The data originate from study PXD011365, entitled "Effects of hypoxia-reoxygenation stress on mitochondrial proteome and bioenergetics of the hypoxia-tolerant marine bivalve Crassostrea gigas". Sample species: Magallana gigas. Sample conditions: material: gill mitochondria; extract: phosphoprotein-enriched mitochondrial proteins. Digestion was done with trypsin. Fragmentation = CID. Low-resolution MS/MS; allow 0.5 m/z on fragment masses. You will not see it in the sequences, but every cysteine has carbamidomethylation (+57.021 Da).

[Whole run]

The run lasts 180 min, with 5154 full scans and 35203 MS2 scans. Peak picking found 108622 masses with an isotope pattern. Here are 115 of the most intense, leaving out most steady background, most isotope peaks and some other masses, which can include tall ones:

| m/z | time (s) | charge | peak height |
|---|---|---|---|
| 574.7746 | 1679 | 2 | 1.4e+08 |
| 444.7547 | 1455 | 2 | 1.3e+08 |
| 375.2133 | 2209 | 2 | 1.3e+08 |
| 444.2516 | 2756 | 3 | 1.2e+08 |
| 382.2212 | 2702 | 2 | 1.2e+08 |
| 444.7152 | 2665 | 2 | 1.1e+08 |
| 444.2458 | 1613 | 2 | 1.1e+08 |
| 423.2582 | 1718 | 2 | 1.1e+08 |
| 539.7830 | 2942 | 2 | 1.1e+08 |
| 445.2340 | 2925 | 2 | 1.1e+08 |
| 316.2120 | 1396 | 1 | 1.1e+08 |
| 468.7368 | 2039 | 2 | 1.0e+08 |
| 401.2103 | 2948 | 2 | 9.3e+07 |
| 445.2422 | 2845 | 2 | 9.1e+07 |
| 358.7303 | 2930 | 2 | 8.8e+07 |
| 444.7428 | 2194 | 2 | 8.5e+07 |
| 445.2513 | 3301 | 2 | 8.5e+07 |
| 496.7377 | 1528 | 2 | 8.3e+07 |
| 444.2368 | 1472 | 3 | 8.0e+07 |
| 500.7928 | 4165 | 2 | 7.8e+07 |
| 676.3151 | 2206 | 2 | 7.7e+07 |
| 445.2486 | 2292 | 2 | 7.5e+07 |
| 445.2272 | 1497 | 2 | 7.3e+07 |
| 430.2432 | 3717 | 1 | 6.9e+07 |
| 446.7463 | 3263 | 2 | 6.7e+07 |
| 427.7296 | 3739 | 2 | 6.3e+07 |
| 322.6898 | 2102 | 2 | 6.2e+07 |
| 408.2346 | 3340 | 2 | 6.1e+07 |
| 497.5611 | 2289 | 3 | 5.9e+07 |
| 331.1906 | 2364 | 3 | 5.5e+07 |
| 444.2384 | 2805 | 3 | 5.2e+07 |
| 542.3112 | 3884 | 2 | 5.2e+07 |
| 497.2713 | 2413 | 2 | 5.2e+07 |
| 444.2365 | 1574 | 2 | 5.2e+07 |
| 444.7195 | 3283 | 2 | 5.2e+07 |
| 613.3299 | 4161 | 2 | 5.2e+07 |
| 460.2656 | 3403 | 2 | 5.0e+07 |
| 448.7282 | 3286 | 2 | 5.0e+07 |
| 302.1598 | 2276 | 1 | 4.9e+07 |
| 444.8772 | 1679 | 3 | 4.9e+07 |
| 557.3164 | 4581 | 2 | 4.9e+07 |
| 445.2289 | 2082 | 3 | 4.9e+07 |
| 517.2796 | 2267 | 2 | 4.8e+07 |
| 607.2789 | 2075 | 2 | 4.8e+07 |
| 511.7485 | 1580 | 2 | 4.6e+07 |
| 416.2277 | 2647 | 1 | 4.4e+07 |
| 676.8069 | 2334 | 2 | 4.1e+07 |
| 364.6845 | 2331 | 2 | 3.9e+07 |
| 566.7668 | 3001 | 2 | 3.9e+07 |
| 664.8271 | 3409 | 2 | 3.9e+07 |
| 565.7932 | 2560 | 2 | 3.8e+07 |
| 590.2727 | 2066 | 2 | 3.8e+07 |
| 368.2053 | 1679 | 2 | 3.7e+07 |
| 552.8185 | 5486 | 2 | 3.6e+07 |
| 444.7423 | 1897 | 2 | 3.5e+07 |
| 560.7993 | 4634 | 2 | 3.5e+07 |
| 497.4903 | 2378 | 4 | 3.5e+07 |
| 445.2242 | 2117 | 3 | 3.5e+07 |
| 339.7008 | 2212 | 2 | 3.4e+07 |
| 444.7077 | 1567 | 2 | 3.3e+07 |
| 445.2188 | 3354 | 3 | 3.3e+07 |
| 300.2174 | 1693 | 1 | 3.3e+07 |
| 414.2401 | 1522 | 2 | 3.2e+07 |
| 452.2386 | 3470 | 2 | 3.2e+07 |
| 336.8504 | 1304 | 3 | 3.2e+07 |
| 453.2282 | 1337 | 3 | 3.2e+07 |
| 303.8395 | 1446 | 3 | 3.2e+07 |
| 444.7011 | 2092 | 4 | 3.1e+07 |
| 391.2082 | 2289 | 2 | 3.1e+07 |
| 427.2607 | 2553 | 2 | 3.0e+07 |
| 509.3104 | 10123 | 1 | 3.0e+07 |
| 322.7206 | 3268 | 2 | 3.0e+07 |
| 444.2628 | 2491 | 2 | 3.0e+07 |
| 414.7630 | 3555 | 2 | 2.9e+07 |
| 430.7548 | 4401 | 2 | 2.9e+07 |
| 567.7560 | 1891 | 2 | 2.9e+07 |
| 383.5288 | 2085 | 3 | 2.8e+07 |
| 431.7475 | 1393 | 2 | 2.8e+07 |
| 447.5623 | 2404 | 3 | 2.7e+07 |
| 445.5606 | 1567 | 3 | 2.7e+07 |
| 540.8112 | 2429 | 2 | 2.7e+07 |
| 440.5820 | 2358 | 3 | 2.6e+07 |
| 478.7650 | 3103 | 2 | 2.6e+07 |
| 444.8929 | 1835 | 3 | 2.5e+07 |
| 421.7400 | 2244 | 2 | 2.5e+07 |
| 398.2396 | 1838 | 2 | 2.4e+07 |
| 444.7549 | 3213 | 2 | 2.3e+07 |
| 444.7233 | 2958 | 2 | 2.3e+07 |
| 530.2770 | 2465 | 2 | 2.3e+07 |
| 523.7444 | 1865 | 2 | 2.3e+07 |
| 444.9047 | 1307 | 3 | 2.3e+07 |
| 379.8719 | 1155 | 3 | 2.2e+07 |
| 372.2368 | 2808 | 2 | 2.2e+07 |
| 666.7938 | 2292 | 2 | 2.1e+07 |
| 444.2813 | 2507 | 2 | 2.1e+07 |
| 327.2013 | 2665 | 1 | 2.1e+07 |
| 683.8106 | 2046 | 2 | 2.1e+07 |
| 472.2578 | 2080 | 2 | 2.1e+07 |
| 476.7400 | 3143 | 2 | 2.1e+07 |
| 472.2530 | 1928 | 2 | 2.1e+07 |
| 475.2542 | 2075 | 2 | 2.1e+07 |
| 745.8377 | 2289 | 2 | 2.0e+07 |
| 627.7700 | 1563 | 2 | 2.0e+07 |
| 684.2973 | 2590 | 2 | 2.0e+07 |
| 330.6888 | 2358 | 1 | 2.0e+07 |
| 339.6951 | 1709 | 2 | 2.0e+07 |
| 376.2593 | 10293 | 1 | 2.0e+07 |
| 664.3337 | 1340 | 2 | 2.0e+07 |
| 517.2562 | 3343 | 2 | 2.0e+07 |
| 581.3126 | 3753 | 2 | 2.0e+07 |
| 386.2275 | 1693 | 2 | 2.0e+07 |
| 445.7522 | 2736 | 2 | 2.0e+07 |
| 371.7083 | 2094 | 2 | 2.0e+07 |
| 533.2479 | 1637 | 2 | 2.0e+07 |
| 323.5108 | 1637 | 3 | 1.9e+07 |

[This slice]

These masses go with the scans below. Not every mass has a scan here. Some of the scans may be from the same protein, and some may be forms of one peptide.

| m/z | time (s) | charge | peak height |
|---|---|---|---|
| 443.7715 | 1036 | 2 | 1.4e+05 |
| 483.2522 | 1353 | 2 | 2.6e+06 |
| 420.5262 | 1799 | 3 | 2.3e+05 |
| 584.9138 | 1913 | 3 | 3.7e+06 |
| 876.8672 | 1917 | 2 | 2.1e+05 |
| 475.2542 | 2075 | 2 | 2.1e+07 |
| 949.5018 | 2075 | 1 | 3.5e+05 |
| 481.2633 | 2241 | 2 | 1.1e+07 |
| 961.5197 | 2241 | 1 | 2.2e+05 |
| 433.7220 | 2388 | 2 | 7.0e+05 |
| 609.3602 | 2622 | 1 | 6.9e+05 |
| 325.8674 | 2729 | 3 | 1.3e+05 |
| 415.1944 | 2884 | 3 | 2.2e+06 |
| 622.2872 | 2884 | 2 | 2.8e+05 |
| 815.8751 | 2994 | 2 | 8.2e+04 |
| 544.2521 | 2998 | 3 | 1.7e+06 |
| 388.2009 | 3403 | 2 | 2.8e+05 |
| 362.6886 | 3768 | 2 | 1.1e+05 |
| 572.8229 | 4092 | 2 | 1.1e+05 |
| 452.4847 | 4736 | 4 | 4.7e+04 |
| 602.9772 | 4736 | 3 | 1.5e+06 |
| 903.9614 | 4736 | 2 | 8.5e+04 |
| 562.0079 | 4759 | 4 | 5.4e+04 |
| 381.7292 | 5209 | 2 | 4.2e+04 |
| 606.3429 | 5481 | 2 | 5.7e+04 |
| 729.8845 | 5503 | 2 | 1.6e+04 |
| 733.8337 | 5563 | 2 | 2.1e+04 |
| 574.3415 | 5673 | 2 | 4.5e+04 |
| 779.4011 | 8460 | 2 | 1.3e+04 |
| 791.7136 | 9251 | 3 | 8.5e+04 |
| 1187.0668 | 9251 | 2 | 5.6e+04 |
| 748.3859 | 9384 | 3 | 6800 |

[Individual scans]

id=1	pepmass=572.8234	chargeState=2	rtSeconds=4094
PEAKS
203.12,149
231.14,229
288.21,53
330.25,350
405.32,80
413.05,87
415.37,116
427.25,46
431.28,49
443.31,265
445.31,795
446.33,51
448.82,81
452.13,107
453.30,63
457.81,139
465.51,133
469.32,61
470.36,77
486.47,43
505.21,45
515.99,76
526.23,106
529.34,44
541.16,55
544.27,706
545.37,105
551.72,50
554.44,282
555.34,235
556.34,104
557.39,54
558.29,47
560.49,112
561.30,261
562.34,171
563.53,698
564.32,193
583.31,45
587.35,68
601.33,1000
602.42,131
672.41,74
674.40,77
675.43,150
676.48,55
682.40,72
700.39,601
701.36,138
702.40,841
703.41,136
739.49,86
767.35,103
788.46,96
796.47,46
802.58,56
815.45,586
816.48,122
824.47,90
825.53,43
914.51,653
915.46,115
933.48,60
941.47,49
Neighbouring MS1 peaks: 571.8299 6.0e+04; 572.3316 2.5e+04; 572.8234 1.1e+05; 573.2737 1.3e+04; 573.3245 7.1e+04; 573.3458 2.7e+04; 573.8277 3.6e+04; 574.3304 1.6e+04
Proposed sequence: MVVITGVPGSGK
Probability correct: 99%
Protein: AAA+ ATPase domain-containing protein (A0A8W8LW55, Magallana gigas)
Fragment matches: 203.12 (a2); 231.14 (b2); 330.25 (b3); 415.37 (a4); 427.25 (y5-H2O); 443.31 (b4); 445.31 (y5); 446.33 (y5 isotope); 457.81 (y10^2); 526.23 (b5-H2O or y6-H2O); 544.27 (y6 or b5); 563.53 (p-H2O^2); 601.33 (y7); 602.42 (y7 isotope); 672.41 (a7); 682.40 (b7-H2O); 700.39 (b7); 701.36 (b7 isotope); 702.40 (y8); 703.41 (y8 isotope); 815.45 (y9); 816.48 (y9 isotope); 914.51 (y10); 915.46 (y10 isotope); 941.47 (b10)

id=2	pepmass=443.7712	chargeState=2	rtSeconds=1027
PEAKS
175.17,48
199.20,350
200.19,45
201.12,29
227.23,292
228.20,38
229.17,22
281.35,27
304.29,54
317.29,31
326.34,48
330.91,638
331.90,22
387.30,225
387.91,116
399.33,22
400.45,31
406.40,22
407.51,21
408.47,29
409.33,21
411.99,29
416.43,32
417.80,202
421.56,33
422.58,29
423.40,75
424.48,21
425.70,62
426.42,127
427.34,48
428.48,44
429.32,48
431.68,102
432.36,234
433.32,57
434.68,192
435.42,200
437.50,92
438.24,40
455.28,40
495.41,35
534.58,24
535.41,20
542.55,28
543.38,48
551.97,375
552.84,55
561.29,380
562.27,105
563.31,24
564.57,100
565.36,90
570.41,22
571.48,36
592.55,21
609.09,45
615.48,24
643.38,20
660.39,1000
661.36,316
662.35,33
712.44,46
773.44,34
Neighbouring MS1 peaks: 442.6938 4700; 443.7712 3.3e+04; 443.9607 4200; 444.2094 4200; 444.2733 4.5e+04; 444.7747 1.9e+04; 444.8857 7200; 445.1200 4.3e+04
Proposed sequence: LLVEKER
Probability correct: 90%
Protein: Heat shock protein HSP 90-alpha 1 (CGI_10017621, K1PNQ5, Magallana gigas)
Fragment matches: 175.17 (y1); 199.20 (a2); 227.23 (b2); 304.29 (y2); 326.34 (b3); 330.91 (y5^2); 387.30 (y6^2); 432.36 (y3); 433.32 (y3 isotope); 434.68 (p-H2O^2); 437.50 (b4-H2O); 455.28 (b4); 543.38 (y4-H2O); 561.29 (y4); 562.27 (y4 isotope); 643.38 (y5-NH3); 660.39 (y5); 661.36 (y5 isotope); 712.44 (b6); 773.44 (y6)

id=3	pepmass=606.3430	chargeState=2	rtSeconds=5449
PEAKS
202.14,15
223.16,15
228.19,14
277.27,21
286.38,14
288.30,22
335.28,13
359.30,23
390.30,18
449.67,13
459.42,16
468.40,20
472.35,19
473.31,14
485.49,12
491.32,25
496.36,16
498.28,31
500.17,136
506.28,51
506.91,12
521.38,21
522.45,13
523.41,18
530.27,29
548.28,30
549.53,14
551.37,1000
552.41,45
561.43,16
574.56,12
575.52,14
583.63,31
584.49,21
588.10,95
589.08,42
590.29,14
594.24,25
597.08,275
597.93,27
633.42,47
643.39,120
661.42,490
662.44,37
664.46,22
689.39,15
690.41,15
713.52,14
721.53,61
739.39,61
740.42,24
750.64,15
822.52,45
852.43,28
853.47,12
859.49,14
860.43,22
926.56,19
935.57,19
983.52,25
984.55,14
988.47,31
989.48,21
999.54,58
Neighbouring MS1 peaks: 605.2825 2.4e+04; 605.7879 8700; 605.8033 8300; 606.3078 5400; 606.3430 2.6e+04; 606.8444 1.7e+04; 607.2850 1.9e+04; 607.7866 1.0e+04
Proposed sequence: no peptide assigned

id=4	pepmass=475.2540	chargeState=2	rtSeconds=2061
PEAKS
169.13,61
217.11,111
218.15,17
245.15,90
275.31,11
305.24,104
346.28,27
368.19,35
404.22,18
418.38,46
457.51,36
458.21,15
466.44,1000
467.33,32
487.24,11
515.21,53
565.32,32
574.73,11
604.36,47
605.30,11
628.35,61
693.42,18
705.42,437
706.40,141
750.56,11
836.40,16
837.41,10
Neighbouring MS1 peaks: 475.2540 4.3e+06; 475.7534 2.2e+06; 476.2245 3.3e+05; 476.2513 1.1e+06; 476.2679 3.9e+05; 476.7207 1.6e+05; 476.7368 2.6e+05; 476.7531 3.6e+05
Proposed sequence: IMTSIEQK
Probability correct: 99%
Protein: 14-3-3 protein epsilon (CGI_10024268, K1R5F2, Magallana gigas)
Fragment matches: 217.11 (a2); 245.15 (b2); 346.28 (b3); 404.22 (y3); 466.44 (p-H2O^2); 604.36 (y5); 605.30 (y5 isotope); 705.42 (y6); 706.40 (y6 isotope)

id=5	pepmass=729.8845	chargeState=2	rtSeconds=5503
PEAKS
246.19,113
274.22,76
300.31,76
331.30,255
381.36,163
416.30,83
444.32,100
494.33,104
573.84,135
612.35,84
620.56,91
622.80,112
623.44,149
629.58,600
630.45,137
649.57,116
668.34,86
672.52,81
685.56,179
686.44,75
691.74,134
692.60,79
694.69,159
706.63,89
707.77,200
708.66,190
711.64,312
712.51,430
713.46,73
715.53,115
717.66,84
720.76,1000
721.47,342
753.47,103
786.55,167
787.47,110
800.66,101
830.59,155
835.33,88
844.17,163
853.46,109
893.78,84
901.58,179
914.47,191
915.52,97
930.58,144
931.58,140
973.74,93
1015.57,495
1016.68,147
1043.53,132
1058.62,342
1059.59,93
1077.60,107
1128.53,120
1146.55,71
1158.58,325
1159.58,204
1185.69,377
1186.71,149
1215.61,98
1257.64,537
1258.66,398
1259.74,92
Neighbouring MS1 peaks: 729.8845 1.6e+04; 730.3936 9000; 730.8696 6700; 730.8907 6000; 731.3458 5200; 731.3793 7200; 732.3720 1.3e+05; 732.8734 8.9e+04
Proposed sequence: CIGINADGTLLSPK
Probability correct: 99%
Protein: Uncharacterized protein (CGI_10004063, K1R5R9, Magallana gigas)
Fragment matches: 246.19 (a2); 274.22 (b2); 331.30 (y3 or b3); 416.30 (a4); 444.32 (b4 or y4); 612.35 (b6-NH3); 629.58 (b6); 630.45 (b6 isotope); 715.53 (y7); 720.76 (p-H2O^2); 830.59 (y8); 901.58 (y9); 1015.57 (y10 or b10); 1128.53 (b11 or y11); 1185.69 (y12); 1186.71 (y12 isotope); 1215.61 (b12)

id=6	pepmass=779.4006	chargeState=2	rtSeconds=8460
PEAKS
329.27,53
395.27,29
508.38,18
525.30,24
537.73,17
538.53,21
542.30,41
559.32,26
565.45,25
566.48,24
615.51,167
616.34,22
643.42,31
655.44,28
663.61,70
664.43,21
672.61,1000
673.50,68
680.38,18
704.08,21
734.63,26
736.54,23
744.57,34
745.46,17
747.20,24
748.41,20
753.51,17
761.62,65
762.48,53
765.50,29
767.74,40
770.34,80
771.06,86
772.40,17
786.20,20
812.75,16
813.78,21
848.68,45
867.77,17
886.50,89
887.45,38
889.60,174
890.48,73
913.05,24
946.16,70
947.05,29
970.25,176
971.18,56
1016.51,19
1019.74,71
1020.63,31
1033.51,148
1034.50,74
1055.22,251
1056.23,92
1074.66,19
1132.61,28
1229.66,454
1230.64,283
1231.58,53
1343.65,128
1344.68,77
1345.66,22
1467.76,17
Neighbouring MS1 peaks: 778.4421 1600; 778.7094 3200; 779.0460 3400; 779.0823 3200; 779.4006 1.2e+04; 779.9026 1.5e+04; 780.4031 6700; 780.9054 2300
Proposed sequence: TLNPVFNETFTFK
Probability correct: 99%
Protein: C2 domain-containing protein (A0A8W8J9N1, Magallana gigas)
Fragment matches: 329.27 (b3); 395.27 (y3); 508.38 (b5-NH3); 542.30 (y4); 615.51 (y10^2); 643.42 (y5); 655.44 (b6-NH3); 672.61 (y11^2); 770.34 (p-H2O^2); 886.50 (y7); 887.45 (y7 isotope); 1033.51 (y8); 1034.50 (y8 isotope); 1132.61 (y9); 1229.66 (y10); 1230.64 (y10 isotope); 1343.65 (y11); 1344.68 (y11 isotope)

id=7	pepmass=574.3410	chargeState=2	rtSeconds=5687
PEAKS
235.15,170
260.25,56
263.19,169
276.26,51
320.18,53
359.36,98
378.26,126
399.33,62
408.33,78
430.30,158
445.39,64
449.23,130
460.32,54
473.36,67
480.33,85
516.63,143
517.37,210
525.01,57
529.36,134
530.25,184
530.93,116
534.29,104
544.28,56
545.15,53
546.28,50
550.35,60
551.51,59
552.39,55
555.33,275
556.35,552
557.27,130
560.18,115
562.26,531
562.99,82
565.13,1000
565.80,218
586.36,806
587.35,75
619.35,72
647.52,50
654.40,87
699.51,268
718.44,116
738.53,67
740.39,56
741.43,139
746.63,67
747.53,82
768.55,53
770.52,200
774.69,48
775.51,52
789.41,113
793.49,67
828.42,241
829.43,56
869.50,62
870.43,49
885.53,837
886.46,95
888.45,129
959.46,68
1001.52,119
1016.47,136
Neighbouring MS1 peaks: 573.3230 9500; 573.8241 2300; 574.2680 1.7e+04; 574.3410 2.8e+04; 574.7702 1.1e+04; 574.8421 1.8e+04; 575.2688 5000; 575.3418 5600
Proposed sequence: VYDALGVAVLK
Probability correct: 99%
Protein: Kinesin-like protein 6 (A0A8W8N6P7, Magallana gigas)
Fragment matches: 235.15 (a2); 260.25 (y2); 263.19 (b2); 359.36 (y3); 378.26 (b3); 430.30 (y4); 449.23 (b4); 529.36 (y5); 534.29 (a5); 544.28 (b5-H2O); 562.26 (b5); 565.13 (p-H2O^2); 586.36 (y6); 587.35 (y6 isotope); 619.35 (b6); 699.51 (y7); 718.44 (b7); 770.52 (y8); 789.41 (b8); 885.53 (y9); 886.46 (y9 isotope); 888.45 (b9); 1001.52 (b10)

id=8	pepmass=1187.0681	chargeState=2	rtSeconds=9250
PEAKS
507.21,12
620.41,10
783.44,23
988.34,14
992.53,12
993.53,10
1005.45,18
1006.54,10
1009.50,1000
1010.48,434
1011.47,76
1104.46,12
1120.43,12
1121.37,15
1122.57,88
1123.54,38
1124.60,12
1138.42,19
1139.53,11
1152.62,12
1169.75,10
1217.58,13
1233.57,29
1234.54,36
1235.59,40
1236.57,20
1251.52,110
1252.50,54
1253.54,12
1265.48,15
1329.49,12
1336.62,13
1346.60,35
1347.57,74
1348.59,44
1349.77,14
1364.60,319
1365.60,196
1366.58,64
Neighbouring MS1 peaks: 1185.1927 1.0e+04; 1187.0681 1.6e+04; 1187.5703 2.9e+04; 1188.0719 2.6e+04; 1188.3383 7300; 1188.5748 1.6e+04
Proposed sequence: VFIMDNCEELIPEYLNFAR
Probability correct: 90%
Protein: Heat shock protein HSP 90-alpha 1 (CGI_10017621, K1PNQ5, Magallana gigas)
Fragment matches: 507.21 (y4); 783.44 (y6); 1009.50 (y8); 1010.48 (y8 isotope); 1122.57 (y9); 1123.54 (y9 isotope); 1138.42 (b9); 1139.53 (b9 isotope); 1233.57 (b10-H2O); 1234.54 (b10-NH3); 1235.59 (y10); 1236.57 (y10 isotope); 1251.52 (b10); 1252.50 (b10 isotope); 1347.57 (b11-NH3); 1348.59 (b11-NH3 isotope); 1364.60 (b11 or y11)

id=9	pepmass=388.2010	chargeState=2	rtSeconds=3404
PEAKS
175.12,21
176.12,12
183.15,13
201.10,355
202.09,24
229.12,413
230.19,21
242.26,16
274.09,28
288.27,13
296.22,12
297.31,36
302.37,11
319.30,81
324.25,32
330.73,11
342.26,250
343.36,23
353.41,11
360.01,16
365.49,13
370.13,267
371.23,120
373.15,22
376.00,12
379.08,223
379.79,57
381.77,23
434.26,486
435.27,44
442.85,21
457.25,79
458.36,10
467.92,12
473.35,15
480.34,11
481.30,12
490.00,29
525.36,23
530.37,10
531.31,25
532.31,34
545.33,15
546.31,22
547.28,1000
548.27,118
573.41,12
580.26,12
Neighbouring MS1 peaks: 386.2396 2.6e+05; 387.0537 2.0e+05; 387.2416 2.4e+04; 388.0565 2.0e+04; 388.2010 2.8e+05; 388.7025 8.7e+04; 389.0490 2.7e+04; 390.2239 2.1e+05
Proposed sequence: DLLDGSR
Probability correct: 99%
Protein: Kinesin-like protein 6 (A0A8W8N6P7, Magallana gigas)
Fragment matches: 175.12 (y1); 201.10 (a2); 229.12 (b2); 319.30 (y3); 324.25 (b3-H2O); 342.26 (b3); 379.08 (p-H2O^2); 434.26 (y4); 435.27 (y4 isotope); 457.25 (b4); 458.36 (b4 isotope); 547.28 (y5); 548.27 (y5 isotope)

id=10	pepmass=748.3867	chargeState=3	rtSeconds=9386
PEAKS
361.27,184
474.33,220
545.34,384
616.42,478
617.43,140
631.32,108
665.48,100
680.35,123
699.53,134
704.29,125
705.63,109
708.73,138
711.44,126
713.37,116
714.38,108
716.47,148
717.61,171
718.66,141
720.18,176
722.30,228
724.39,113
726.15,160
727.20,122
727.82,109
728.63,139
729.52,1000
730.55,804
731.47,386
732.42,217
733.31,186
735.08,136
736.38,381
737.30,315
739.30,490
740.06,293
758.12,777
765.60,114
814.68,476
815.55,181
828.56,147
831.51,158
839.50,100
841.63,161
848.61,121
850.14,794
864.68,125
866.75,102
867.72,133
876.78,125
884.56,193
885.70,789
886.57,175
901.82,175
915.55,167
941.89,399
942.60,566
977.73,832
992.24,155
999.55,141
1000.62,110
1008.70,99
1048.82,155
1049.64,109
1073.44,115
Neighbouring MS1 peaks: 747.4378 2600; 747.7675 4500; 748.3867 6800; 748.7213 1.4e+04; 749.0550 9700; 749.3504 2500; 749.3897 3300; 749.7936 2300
Proposed sequence: EGAAINQSLSCLGNVIAALADR
Probability correct: 99%
Protein: Kinesin-like protein 6 (A0A8W8N6P7, Magallana gigas)
Fragment matches: 361.27 (y3); 474.33 (y4); 545.34 (y5); 616.42 (y6); 617.43 (y6 isotope); 680.35 (y13^2); 699.53 (b14-H2O^2); 711.44 (y7-H2O); 729.52 (y7); 758.12 (b15^2); 814.68 (b16^2); 828.56 (y8); 850.14 (b17^2); 884.56 (b9); 885.70 (b18^2); 901.82 (y17^2); 941.89 (b19^2); 942.60 (y9); 977.73 (b20^2); 999.55 (y10); 1000.62 (y10 isotope)

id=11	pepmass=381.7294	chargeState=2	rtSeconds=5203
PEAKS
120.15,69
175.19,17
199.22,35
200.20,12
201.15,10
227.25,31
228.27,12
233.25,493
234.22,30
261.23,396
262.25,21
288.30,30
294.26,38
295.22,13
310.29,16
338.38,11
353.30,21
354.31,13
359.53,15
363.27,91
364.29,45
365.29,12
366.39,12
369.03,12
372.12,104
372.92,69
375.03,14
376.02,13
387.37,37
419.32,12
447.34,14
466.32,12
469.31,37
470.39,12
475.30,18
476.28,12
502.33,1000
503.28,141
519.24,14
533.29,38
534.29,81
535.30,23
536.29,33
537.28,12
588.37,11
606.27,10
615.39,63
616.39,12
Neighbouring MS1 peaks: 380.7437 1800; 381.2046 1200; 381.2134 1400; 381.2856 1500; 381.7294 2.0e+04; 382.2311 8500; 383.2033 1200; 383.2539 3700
Proposed sequence: none found

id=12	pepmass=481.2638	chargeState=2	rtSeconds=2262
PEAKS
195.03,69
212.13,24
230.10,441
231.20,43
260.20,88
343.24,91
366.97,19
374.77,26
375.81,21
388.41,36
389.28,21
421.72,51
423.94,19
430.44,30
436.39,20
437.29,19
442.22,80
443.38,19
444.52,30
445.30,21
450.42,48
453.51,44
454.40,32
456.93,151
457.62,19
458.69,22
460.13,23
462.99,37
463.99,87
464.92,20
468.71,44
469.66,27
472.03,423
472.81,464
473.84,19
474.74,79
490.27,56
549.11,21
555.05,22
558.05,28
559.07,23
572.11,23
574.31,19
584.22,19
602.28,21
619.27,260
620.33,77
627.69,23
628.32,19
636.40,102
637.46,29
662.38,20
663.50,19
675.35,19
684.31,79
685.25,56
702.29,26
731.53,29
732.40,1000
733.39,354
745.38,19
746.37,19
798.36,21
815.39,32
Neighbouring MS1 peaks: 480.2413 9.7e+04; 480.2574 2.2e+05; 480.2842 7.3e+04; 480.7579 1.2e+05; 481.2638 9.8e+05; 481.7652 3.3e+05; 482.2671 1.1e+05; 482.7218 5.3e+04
Proposed sequence: TQIETELK
Probability correct: 99%
Protein: 14-3-3 protein epsilon (CGI_10024268, K1R5F2, Magallana gigas)
Fragment matches: 212.13 (b2-H2O); 230.10 (b2); 260.20 (y2); 343.24 (b3); 472.03 (p-H2O^2); 490.27 (y4); 602.28 (y5-NH3); 619.27 (y5); 620.33 (y5 isotope); 684.31 (b6-H2O); 702.29 (b6); 732.40 (y6); 733.39 (y6 isotope); 798.36 (b7-NH3); 815.39 (b7)

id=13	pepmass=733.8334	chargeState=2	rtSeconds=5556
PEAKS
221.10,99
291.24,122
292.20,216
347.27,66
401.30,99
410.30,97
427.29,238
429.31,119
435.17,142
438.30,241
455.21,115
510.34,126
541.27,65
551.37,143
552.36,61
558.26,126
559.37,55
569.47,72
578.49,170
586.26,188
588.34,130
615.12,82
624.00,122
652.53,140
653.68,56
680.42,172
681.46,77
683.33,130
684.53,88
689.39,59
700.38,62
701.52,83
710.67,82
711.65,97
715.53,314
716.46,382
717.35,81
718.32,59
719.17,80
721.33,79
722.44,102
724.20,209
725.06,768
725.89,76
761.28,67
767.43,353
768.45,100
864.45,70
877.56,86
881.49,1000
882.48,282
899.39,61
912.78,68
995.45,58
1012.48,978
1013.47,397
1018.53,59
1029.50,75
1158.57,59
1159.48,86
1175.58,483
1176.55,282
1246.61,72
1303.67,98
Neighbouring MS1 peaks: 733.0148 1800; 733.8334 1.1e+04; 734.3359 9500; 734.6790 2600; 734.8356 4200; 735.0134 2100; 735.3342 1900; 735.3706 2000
Proposed sequence: YGAYMNSELFGSK
Probability correct: 99%
Protein: Phospholipase A2 (A0A8W8IXF0, Magallana gigas)
Fragment matches: 221.10 (b2); 291.24 (y3); 292.20 (b3); 427.29 (a4); 438.30 (y4); 455.21 (b4); 551.37 (y5); 552.36 (y5 isotope); 558.26 (a5); 586.26 (b5); 588.34 (y10^2); 624.00 (y11^2); 652.53 (y12^2); 680.42 (y6); 681.46 (y6 isotope); 683.33 (b6-NH3); 700.38 (b6); 725.06 (p-H2O^2); 767.43 (y7); 768.45 (y7 isotope); 864.45 (y8-NH3); 881.49 (y8); 882.48 (y8 isotope); 899.39 (b8-NH3); 995.45 (y9-NH3); 1012.48 (y9); 1013.47 (y9 isotope); 1029.50 (b9); 1159.48 (b10-NH3); 1175.58 (y10); 1176.55 (b10); 1246.61 (y11); 1303.67 (y12)

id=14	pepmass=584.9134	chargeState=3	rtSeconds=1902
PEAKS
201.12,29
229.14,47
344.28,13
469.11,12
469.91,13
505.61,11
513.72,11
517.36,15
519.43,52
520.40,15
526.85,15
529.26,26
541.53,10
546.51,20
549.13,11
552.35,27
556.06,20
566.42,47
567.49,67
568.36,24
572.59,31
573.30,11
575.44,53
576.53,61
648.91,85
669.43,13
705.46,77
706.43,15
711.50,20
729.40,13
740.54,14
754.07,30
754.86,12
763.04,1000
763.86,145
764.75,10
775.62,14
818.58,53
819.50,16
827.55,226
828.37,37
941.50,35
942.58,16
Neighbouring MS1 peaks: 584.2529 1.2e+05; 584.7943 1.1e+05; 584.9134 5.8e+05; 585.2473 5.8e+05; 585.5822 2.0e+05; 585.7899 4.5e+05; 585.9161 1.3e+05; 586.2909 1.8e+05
Proposed sequence: VEDLDEDEEDDSKSK
Probability correct: 99%
Protein: Heat shock protein HSP 90-alpha 1 (CGI_10017621, K1PNQ5, Magallana gigas)
Fragment matches: 201.12 (a2); 229.14 (b2); 648.91 (y11^2); 705.46 (y12^2); 763.04 (y13^2); 827.55 (y14^2)

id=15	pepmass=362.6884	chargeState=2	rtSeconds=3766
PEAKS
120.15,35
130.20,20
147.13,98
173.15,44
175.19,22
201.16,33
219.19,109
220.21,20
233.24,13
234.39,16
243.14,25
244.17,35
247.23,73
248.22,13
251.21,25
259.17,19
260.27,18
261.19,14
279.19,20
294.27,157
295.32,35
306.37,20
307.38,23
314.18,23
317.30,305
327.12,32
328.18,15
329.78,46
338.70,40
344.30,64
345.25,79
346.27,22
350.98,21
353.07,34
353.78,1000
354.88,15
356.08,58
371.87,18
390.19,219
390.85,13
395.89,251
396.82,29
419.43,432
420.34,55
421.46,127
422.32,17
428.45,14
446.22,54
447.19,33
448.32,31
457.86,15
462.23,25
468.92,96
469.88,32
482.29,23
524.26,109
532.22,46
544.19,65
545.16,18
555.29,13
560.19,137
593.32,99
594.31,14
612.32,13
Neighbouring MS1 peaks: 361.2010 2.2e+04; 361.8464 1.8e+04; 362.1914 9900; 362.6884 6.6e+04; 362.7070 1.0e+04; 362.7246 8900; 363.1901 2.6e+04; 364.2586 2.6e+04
Proposed sequence: unknown

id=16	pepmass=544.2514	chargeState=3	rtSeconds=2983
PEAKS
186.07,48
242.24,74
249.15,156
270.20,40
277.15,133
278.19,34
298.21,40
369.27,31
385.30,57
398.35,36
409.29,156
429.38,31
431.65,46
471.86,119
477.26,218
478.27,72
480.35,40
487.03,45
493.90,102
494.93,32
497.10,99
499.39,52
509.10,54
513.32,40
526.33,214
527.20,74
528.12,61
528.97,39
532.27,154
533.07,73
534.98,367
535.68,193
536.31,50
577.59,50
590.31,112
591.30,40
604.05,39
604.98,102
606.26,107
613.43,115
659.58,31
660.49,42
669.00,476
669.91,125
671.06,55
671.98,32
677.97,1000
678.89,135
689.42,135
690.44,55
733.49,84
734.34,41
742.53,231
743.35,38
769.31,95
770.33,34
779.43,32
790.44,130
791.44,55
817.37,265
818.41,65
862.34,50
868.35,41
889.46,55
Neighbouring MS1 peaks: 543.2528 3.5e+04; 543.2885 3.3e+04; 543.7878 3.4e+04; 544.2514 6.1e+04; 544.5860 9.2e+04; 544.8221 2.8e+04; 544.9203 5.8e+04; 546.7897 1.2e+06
Proposed sequence: FEEQKAEYEGLCK
Probability correct: 99%
Protein: Heat shock protein HSP 90-alpha 1 (CGI_10017621, K1PNQ5, Magallana gigas)
Fragment matches: 249.15 (a2); 277.15 (b2); 385.30 (y6^2); 409.29 (y10^3); 477.26 (y4); 478.27 (y4 isotope); 513.32 (b8^2); 606.26 (y5); 613.43 (y10^2); 669.00 (y11-H2O^2); 677.97 (y11^2); 733.49 (b6 or y12-H2O^2); 742.53 (y12^2); 769.31 (y6); 770.33 (y6 isotope); 862.34 (b7)

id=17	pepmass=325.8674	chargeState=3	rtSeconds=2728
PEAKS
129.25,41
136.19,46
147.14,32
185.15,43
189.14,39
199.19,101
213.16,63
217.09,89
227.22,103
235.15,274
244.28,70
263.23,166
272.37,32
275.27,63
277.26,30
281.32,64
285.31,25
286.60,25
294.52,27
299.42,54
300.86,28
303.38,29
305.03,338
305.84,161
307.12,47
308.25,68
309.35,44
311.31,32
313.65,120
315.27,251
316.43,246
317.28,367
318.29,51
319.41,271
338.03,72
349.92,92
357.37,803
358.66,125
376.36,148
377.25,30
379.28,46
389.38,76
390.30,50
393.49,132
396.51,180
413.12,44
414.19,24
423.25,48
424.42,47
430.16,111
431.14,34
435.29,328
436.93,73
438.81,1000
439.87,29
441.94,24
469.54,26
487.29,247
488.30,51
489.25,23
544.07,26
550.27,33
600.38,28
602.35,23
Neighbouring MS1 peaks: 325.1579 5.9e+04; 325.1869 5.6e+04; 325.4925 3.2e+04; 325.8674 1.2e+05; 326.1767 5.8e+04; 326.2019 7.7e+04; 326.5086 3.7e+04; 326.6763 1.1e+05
Proposed sequence: VYLLPDKK
Probability correct: 99%
Protein: C2 domain-containing protein (A0A8W8J9N1, Magallana gigas)
Fragment matches: 136.19 (immonium Y); 147.14 (y1); 235.15 (a2 or y4-H2O^2); 263.23 (b2); 275.27 (y2); 357.37 (y6^2); 376.36 (b3); 377.25 (b3 isotope); 438.81 (y7^2); 487.29 (y4); 488.30 (y4 isotope); 600.38 (y5)

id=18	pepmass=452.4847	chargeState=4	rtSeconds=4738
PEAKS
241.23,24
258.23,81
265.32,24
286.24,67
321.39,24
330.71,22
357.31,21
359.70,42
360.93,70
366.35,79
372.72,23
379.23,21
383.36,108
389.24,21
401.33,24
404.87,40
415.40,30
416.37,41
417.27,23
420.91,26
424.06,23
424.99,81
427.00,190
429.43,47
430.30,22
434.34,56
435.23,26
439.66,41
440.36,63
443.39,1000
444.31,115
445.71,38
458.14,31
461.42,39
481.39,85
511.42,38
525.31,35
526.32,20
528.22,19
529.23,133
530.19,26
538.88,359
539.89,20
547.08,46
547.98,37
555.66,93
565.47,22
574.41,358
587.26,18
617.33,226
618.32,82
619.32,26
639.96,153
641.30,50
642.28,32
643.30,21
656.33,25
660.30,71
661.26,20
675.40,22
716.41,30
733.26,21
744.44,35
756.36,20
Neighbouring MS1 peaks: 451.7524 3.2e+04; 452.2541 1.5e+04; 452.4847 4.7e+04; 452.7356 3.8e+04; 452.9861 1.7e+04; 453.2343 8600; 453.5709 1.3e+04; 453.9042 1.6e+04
Proposed sequence: AASDIAMADLQPTHPIR
Probability correct: 99%
Protein: 14-3-3 protein epsilon (CGI_10024268, K1R5F2, Magallana gigas)
Fragment matches: 383.36 (y10^3); 424.99 (y7^2); 427.00 (y11^3); 458.14 (b5); 481.39 (y8^2); 529.23 (b6); 530.19 (b6 isotope); 538.88 (y9^2); 555.66 (y15^3); 574.41 (y10^2); 639.96 (y11^2); 660.30 (b7); 661.26 (b7 isotope)

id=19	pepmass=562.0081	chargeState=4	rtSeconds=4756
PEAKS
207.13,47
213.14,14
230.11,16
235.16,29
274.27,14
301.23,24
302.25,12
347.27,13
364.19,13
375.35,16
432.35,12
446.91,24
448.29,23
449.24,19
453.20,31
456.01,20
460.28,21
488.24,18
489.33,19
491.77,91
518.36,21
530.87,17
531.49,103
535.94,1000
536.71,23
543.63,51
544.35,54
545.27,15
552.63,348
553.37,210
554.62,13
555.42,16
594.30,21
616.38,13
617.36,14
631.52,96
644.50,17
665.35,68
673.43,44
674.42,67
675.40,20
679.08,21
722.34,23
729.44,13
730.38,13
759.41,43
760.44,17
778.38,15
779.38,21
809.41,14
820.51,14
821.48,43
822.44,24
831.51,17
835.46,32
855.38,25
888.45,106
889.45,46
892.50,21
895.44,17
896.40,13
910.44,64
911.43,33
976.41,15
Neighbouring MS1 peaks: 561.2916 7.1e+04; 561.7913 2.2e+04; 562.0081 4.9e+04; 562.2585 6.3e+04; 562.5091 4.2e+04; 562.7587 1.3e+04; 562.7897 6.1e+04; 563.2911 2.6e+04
Proposed sequence: no peptide assigned

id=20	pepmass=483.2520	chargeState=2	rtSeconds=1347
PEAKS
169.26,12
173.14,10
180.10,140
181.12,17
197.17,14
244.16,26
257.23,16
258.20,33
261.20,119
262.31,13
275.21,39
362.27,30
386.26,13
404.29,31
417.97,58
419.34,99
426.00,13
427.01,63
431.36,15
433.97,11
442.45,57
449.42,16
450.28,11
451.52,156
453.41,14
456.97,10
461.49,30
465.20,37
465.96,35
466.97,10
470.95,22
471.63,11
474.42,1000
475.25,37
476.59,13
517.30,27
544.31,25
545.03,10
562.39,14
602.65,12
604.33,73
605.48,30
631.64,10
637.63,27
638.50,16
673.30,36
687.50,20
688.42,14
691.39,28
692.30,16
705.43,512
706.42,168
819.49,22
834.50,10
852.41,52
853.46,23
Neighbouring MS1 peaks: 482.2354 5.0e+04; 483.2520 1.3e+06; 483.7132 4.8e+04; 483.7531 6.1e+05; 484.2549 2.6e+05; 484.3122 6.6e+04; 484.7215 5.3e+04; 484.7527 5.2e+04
Compared with scan 4, the neutral mass is about 16.00 Da heavier. Recurring here: scan 4's y3, y5 and y6. Moved by the same mass: that scan's b2 to 261.20, b3 to 362.27.
Proposed sequence: IM[Oxidation]TSIEQK
Probability correct: 99%
Protein: 14-3-3 protein epsilon (CGI_10024268, K1R5F2, Magallana gigas)
Fragment matches: 244.16 (b2-NH3); 258.20 (y2-NH3); 261.20 (b2); 275.21 (y2); 362.27 (b3); 404.29 (y3); 474.42 (p-H2O^2); 517.30 (y4); 544.31 (b5-H2O); 604.33 (y5); 605.48 (y5 isotope); 673.30 (b6-H2O); 691.39 (b6); 692.30 (b6 isotope); 705.43 (y6); 706.42 (y6 isotope); 819.49 (b7); 852.41 (y7); 853.46 (y7 isotope)

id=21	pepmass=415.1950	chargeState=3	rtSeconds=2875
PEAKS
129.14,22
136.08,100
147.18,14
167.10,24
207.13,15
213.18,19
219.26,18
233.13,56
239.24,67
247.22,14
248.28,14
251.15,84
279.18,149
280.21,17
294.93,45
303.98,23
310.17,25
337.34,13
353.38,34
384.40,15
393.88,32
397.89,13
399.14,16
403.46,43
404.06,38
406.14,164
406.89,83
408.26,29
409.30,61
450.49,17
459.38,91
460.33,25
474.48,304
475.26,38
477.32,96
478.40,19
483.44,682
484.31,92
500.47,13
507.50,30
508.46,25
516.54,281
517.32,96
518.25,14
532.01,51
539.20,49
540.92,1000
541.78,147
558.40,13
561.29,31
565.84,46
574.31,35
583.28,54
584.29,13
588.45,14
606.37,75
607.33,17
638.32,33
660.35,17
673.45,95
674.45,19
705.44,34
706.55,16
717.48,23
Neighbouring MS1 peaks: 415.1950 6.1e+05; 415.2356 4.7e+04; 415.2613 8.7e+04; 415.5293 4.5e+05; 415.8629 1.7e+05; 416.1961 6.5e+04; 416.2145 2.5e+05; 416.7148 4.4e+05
Proposed sequence: YDEMVEAMKK
Probability correct: 99%
Protein: 14-3-3 protein epsilon (CGI_10024268, K1R5F2, Magallana gigas)
Fragment matches: 129.14 (y1-H2O); 136.08 (immonium Y); 239.24 (y4^2); 251.15 (a2); 279.18 (b2); 353.38 (y6^2); 406.14 (y3); 408.26 (b3); 459.38 (y4-H2O); 474.48 (y8-H2O^2); 477.32 (y4); 478.40 (y4 isotope); 483.44 (y8^2); 539.20 (b4); 540.92 (y9^2); 606.37 (y5); 607.33 (y5 isotope); 638.32 (b5); 705.44 (y6); 706.55 (y6 isotope)

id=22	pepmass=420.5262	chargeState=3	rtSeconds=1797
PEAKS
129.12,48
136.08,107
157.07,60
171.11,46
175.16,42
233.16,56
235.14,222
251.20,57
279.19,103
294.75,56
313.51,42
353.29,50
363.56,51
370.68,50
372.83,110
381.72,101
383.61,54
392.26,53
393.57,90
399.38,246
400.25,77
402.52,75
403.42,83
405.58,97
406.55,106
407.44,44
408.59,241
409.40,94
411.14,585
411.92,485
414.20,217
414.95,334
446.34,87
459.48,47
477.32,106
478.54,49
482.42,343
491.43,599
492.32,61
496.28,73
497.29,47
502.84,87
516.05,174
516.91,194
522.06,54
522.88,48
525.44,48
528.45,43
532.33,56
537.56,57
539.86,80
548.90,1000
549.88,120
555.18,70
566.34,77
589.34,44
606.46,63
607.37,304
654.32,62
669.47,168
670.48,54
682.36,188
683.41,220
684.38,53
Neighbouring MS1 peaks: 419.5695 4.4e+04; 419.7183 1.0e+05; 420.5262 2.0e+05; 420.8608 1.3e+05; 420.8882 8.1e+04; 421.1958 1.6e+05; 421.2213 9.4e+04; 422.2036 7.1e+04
Against scan 21, the neutral mass is about 15.99 Da heavier. Shared peaks include that scan's b2, y3, y4 and y5. Moved by the same mass, divided by the ion's charge: scan 21's b5 to 654.32, y8^2 to 491.43, y9^2 to 548.90.
Proposed sequence: YDEM[Oxidation]VEAMKK
Probability correct: 99%
Protein: 14-3-3 protein epsilon (CGI_10024268, K1R5F2, Magallana gigas)
Fragment matches: 279.19 (b2); 406.55 (y3); 414.95 (p-H2O^3); 477.32 (y4); 491.43 (y8^2); 548.90 (y9^2); 606.46 (y5); 654.32 (b5)

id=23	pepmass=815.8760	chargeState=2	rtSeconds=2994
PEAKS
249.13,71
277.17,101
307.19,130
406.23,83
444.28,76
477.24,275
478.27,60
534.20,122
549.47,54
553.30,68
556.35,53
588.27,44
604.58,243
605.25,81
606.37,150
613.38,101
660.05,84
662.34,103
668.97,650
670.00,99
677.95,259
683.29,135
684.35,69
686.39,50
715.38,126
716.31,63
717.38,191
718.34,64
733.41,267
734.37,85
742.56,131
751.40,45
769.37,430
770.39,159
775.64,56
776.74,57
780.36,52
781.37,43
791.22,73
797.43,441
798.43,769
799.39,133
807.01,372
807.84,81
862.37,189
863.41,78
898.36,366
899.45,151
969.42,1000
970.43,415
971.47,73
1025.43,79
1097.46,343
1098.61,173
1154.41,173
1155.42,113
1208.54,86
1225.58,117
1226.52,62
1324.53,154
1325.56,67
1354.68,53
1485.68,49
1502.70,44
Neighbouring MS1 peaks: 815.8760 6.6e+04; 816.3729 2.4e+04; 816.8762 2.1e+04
Same neutral mass as scan 16, at another charge and at about the same time. Recurring here: that scan's b2, b7, y4, y5, y6, y10^2, y11^2 and y12^2.
Proposed sequence: FEEQKAEYEGLCK
Probability correct: 99%
Protein: Heat shock protein HSP 90-alpha 1 (CGI_10017621, K1PNQ5, Magallana gigas)
Fragment matches: 249.13 (a2); 277.17 (b2); 307.19 (y2); 406.23 (b3); 477.24 (y4); 478.27 (y4 isotope); 534.20 (b4); 549.47 (y9^2); 588.27 (y5-H2O); 606.37 (y5); 613.38 (y10^2); 662.34 (b5); 668.97 (y11-H2O^2); 677.95 (y11^2); 715.38 (b6-H2O); 733.41 (b6); 734.37 (b6 isotope); 742.56 (y12^2); 751.40 (y6-H2O); 769.37 (y6); 770.39 (y6 isotope); 807.01 (p-H2O^2); 862.37 (b7); 863.41 (b7 isotope); 898.36 (y7); 899.45 (y7 isotope); 969.42 (y8); 970.43 (y8 isotope); 1025.43 (b8); 1097.46 (y9); 1098.61 (y9 isotope); 1154.41 (b9); 1155.42 (b9 isotope); 1208.54 (y10-NH3); 1225.58 (y10); 1226.52 (y10 isotope); 1324.53 (b11); 1325.56 (b11 isotope); 1354.68 (y11)

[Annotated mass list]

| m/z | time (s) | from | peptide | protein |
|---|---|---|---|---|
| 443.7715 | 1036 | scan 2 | LLVEKER | Heat shock protein HSP 90-alpha 1 (K1PNQ5) |
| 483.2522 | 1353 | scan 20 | IM[Oxidation]TSIEQK | 14-3-3 protein epsilon (K1R5F2) |
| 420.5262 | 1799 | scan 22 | YDEM[Oxidation]VEAMKK | 14-3-3 protein epsilon (K1R5F2) |
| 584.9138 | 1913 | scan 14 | VEDLDEDEEDDSKSK | Heat shock protein HSP 90-alpha 1 (K1PNQ5) |
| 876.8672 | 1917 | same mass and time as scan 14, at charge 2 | VEDLDEDEEDDSKSK | Heat shock protein HSP 90-alpha 1 (K1PNQ5) |
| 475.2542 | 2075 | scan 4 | IMTSIEQK | 14-3-3 protein epsilon (K1R5F2) |
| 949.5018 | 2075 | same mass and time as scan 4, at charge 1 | IMTSIEQK | 14-3-3 protein epsilon (K1R5F2) |
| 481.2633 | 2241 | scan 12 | TQIETELK | 14-3-3 protein epsilon (K1R5F2) |
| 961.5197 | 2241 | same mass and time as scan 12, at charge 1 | TQIETELK | 14-3-3 protein epsilon (K1R5F2) |
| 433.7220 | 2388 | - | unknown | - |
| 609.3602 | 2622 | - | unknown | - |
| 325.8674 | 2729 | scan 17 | VYLLPDKK | C2 domain-containing protein (A0A8W8J9N1) |
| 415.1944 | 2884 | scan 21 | YDEMVEAMKK | 14-3-3 protein epsilon (K1R5F2) |
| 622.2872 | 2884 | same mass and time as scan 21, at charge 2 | YDEMVEAMKK | 14-3-3 protein epsilon (K1R5F2) |
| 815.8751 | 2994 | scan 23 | FEEQKAEYEGLCK | Heat shock protein HSP 90-alpha 1 (K1PNQ5) |
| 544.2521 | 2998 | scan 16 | FEEQKAEYEGLCK | Heat shock protein HSP 90-alpha 1 (K1PNQ5) |
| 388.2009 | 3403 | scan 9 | DLLDGSR | Kinesin-like protein 6 (A0A8W8N6P7) |
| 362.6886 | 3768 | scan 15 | unknown | - |
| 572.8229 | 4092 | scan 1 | MVVITGVPGSGK | AAA+ ATPase domain-containing protein (A0A8W8LW55) |
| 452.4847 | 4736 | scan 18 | AASDIAMADLQPTHPIR | 14-3-3 protein epsilon (K1R5F2) |
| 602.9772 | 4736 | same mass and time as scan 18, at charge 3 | AASDIAMADLQPTHPIR | 14-3-3 protein epsilon (K1R5F2) |
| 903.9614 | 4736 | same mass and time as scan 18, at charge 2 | AASDIAMADLQPTHPIR | 14-3-3 protein epsilon (K1R5F2) |
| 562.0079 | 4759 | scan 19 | unknown | - |
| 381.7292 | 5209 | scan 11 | unknown | - |
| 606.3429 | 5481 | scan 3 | unknown | - |
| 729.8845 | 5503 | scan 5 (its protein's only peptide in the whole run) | CIGINADGTLLSPK | Uncharacterized protein (K1R5R9) (rests on one peptide) |
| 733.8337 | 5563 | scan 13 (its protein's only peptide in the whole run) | YGAYMNSELFGSK | Phospholipase A2 (A0A8W8IXF0) (rests on one peptide) |
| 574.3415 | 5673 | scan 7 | VYDALGVAVLK | Kinesin-like protein 6 (A0A8W8N6P7) |
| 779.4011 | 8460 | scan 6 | TLNPVFNETFTFK | C2 domain-containing protein (A0A8W8J9N1) |
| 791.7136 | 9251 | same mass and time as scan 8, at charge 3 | VFIMDNCEELIPEYLNFAR | Heat shock protein HSP 90-alpha 1 (K1PNQ5) |
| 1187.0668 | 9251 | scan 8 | VFIMDNCEELIPEYLNFAR | Heat shock protein HSP 90-alpha 1 (K1PNQ5) |
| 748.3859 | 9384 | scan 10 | EGAAINQSLSCLGNVIAALADR | Kinesin-like protein 6 (A0A8W8N6P7) |

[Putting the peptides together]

- Scans 2, 8, 14, 16 and 23: 4 peptides of Heat shock protein HSP 90-alpha 1 (CGI_10017621, K1PNQ5, Magallana gigas). These scans cover residues 215-221, 250-264, 359-377 and 552-564 of its 722 residues.
- Scans 4, 12, 18, 20, 21 and 22: 4 peptides of 14-3-3 protein epsilon (CGI_10024268, K1R5F2, Magallana gigas). These scans cover residues 20-29, 62-69, 87-94 and 154-170 of its 256 residues.
- Scans 6 and 17: 2 peptides of C2 domain-containing protein (A0A8W8J9N1, Magallana gigas). These scans cover residues 206-213 and 224-236 of its 480 residues.
- Scans 7, 9 and 10: 3 peptides of Kinesin-like protein 6 (A0A8W8N6P7, Magallana gigas). These scans cover residues 58-68, 141-147 and 252-273 of its 1036 residues.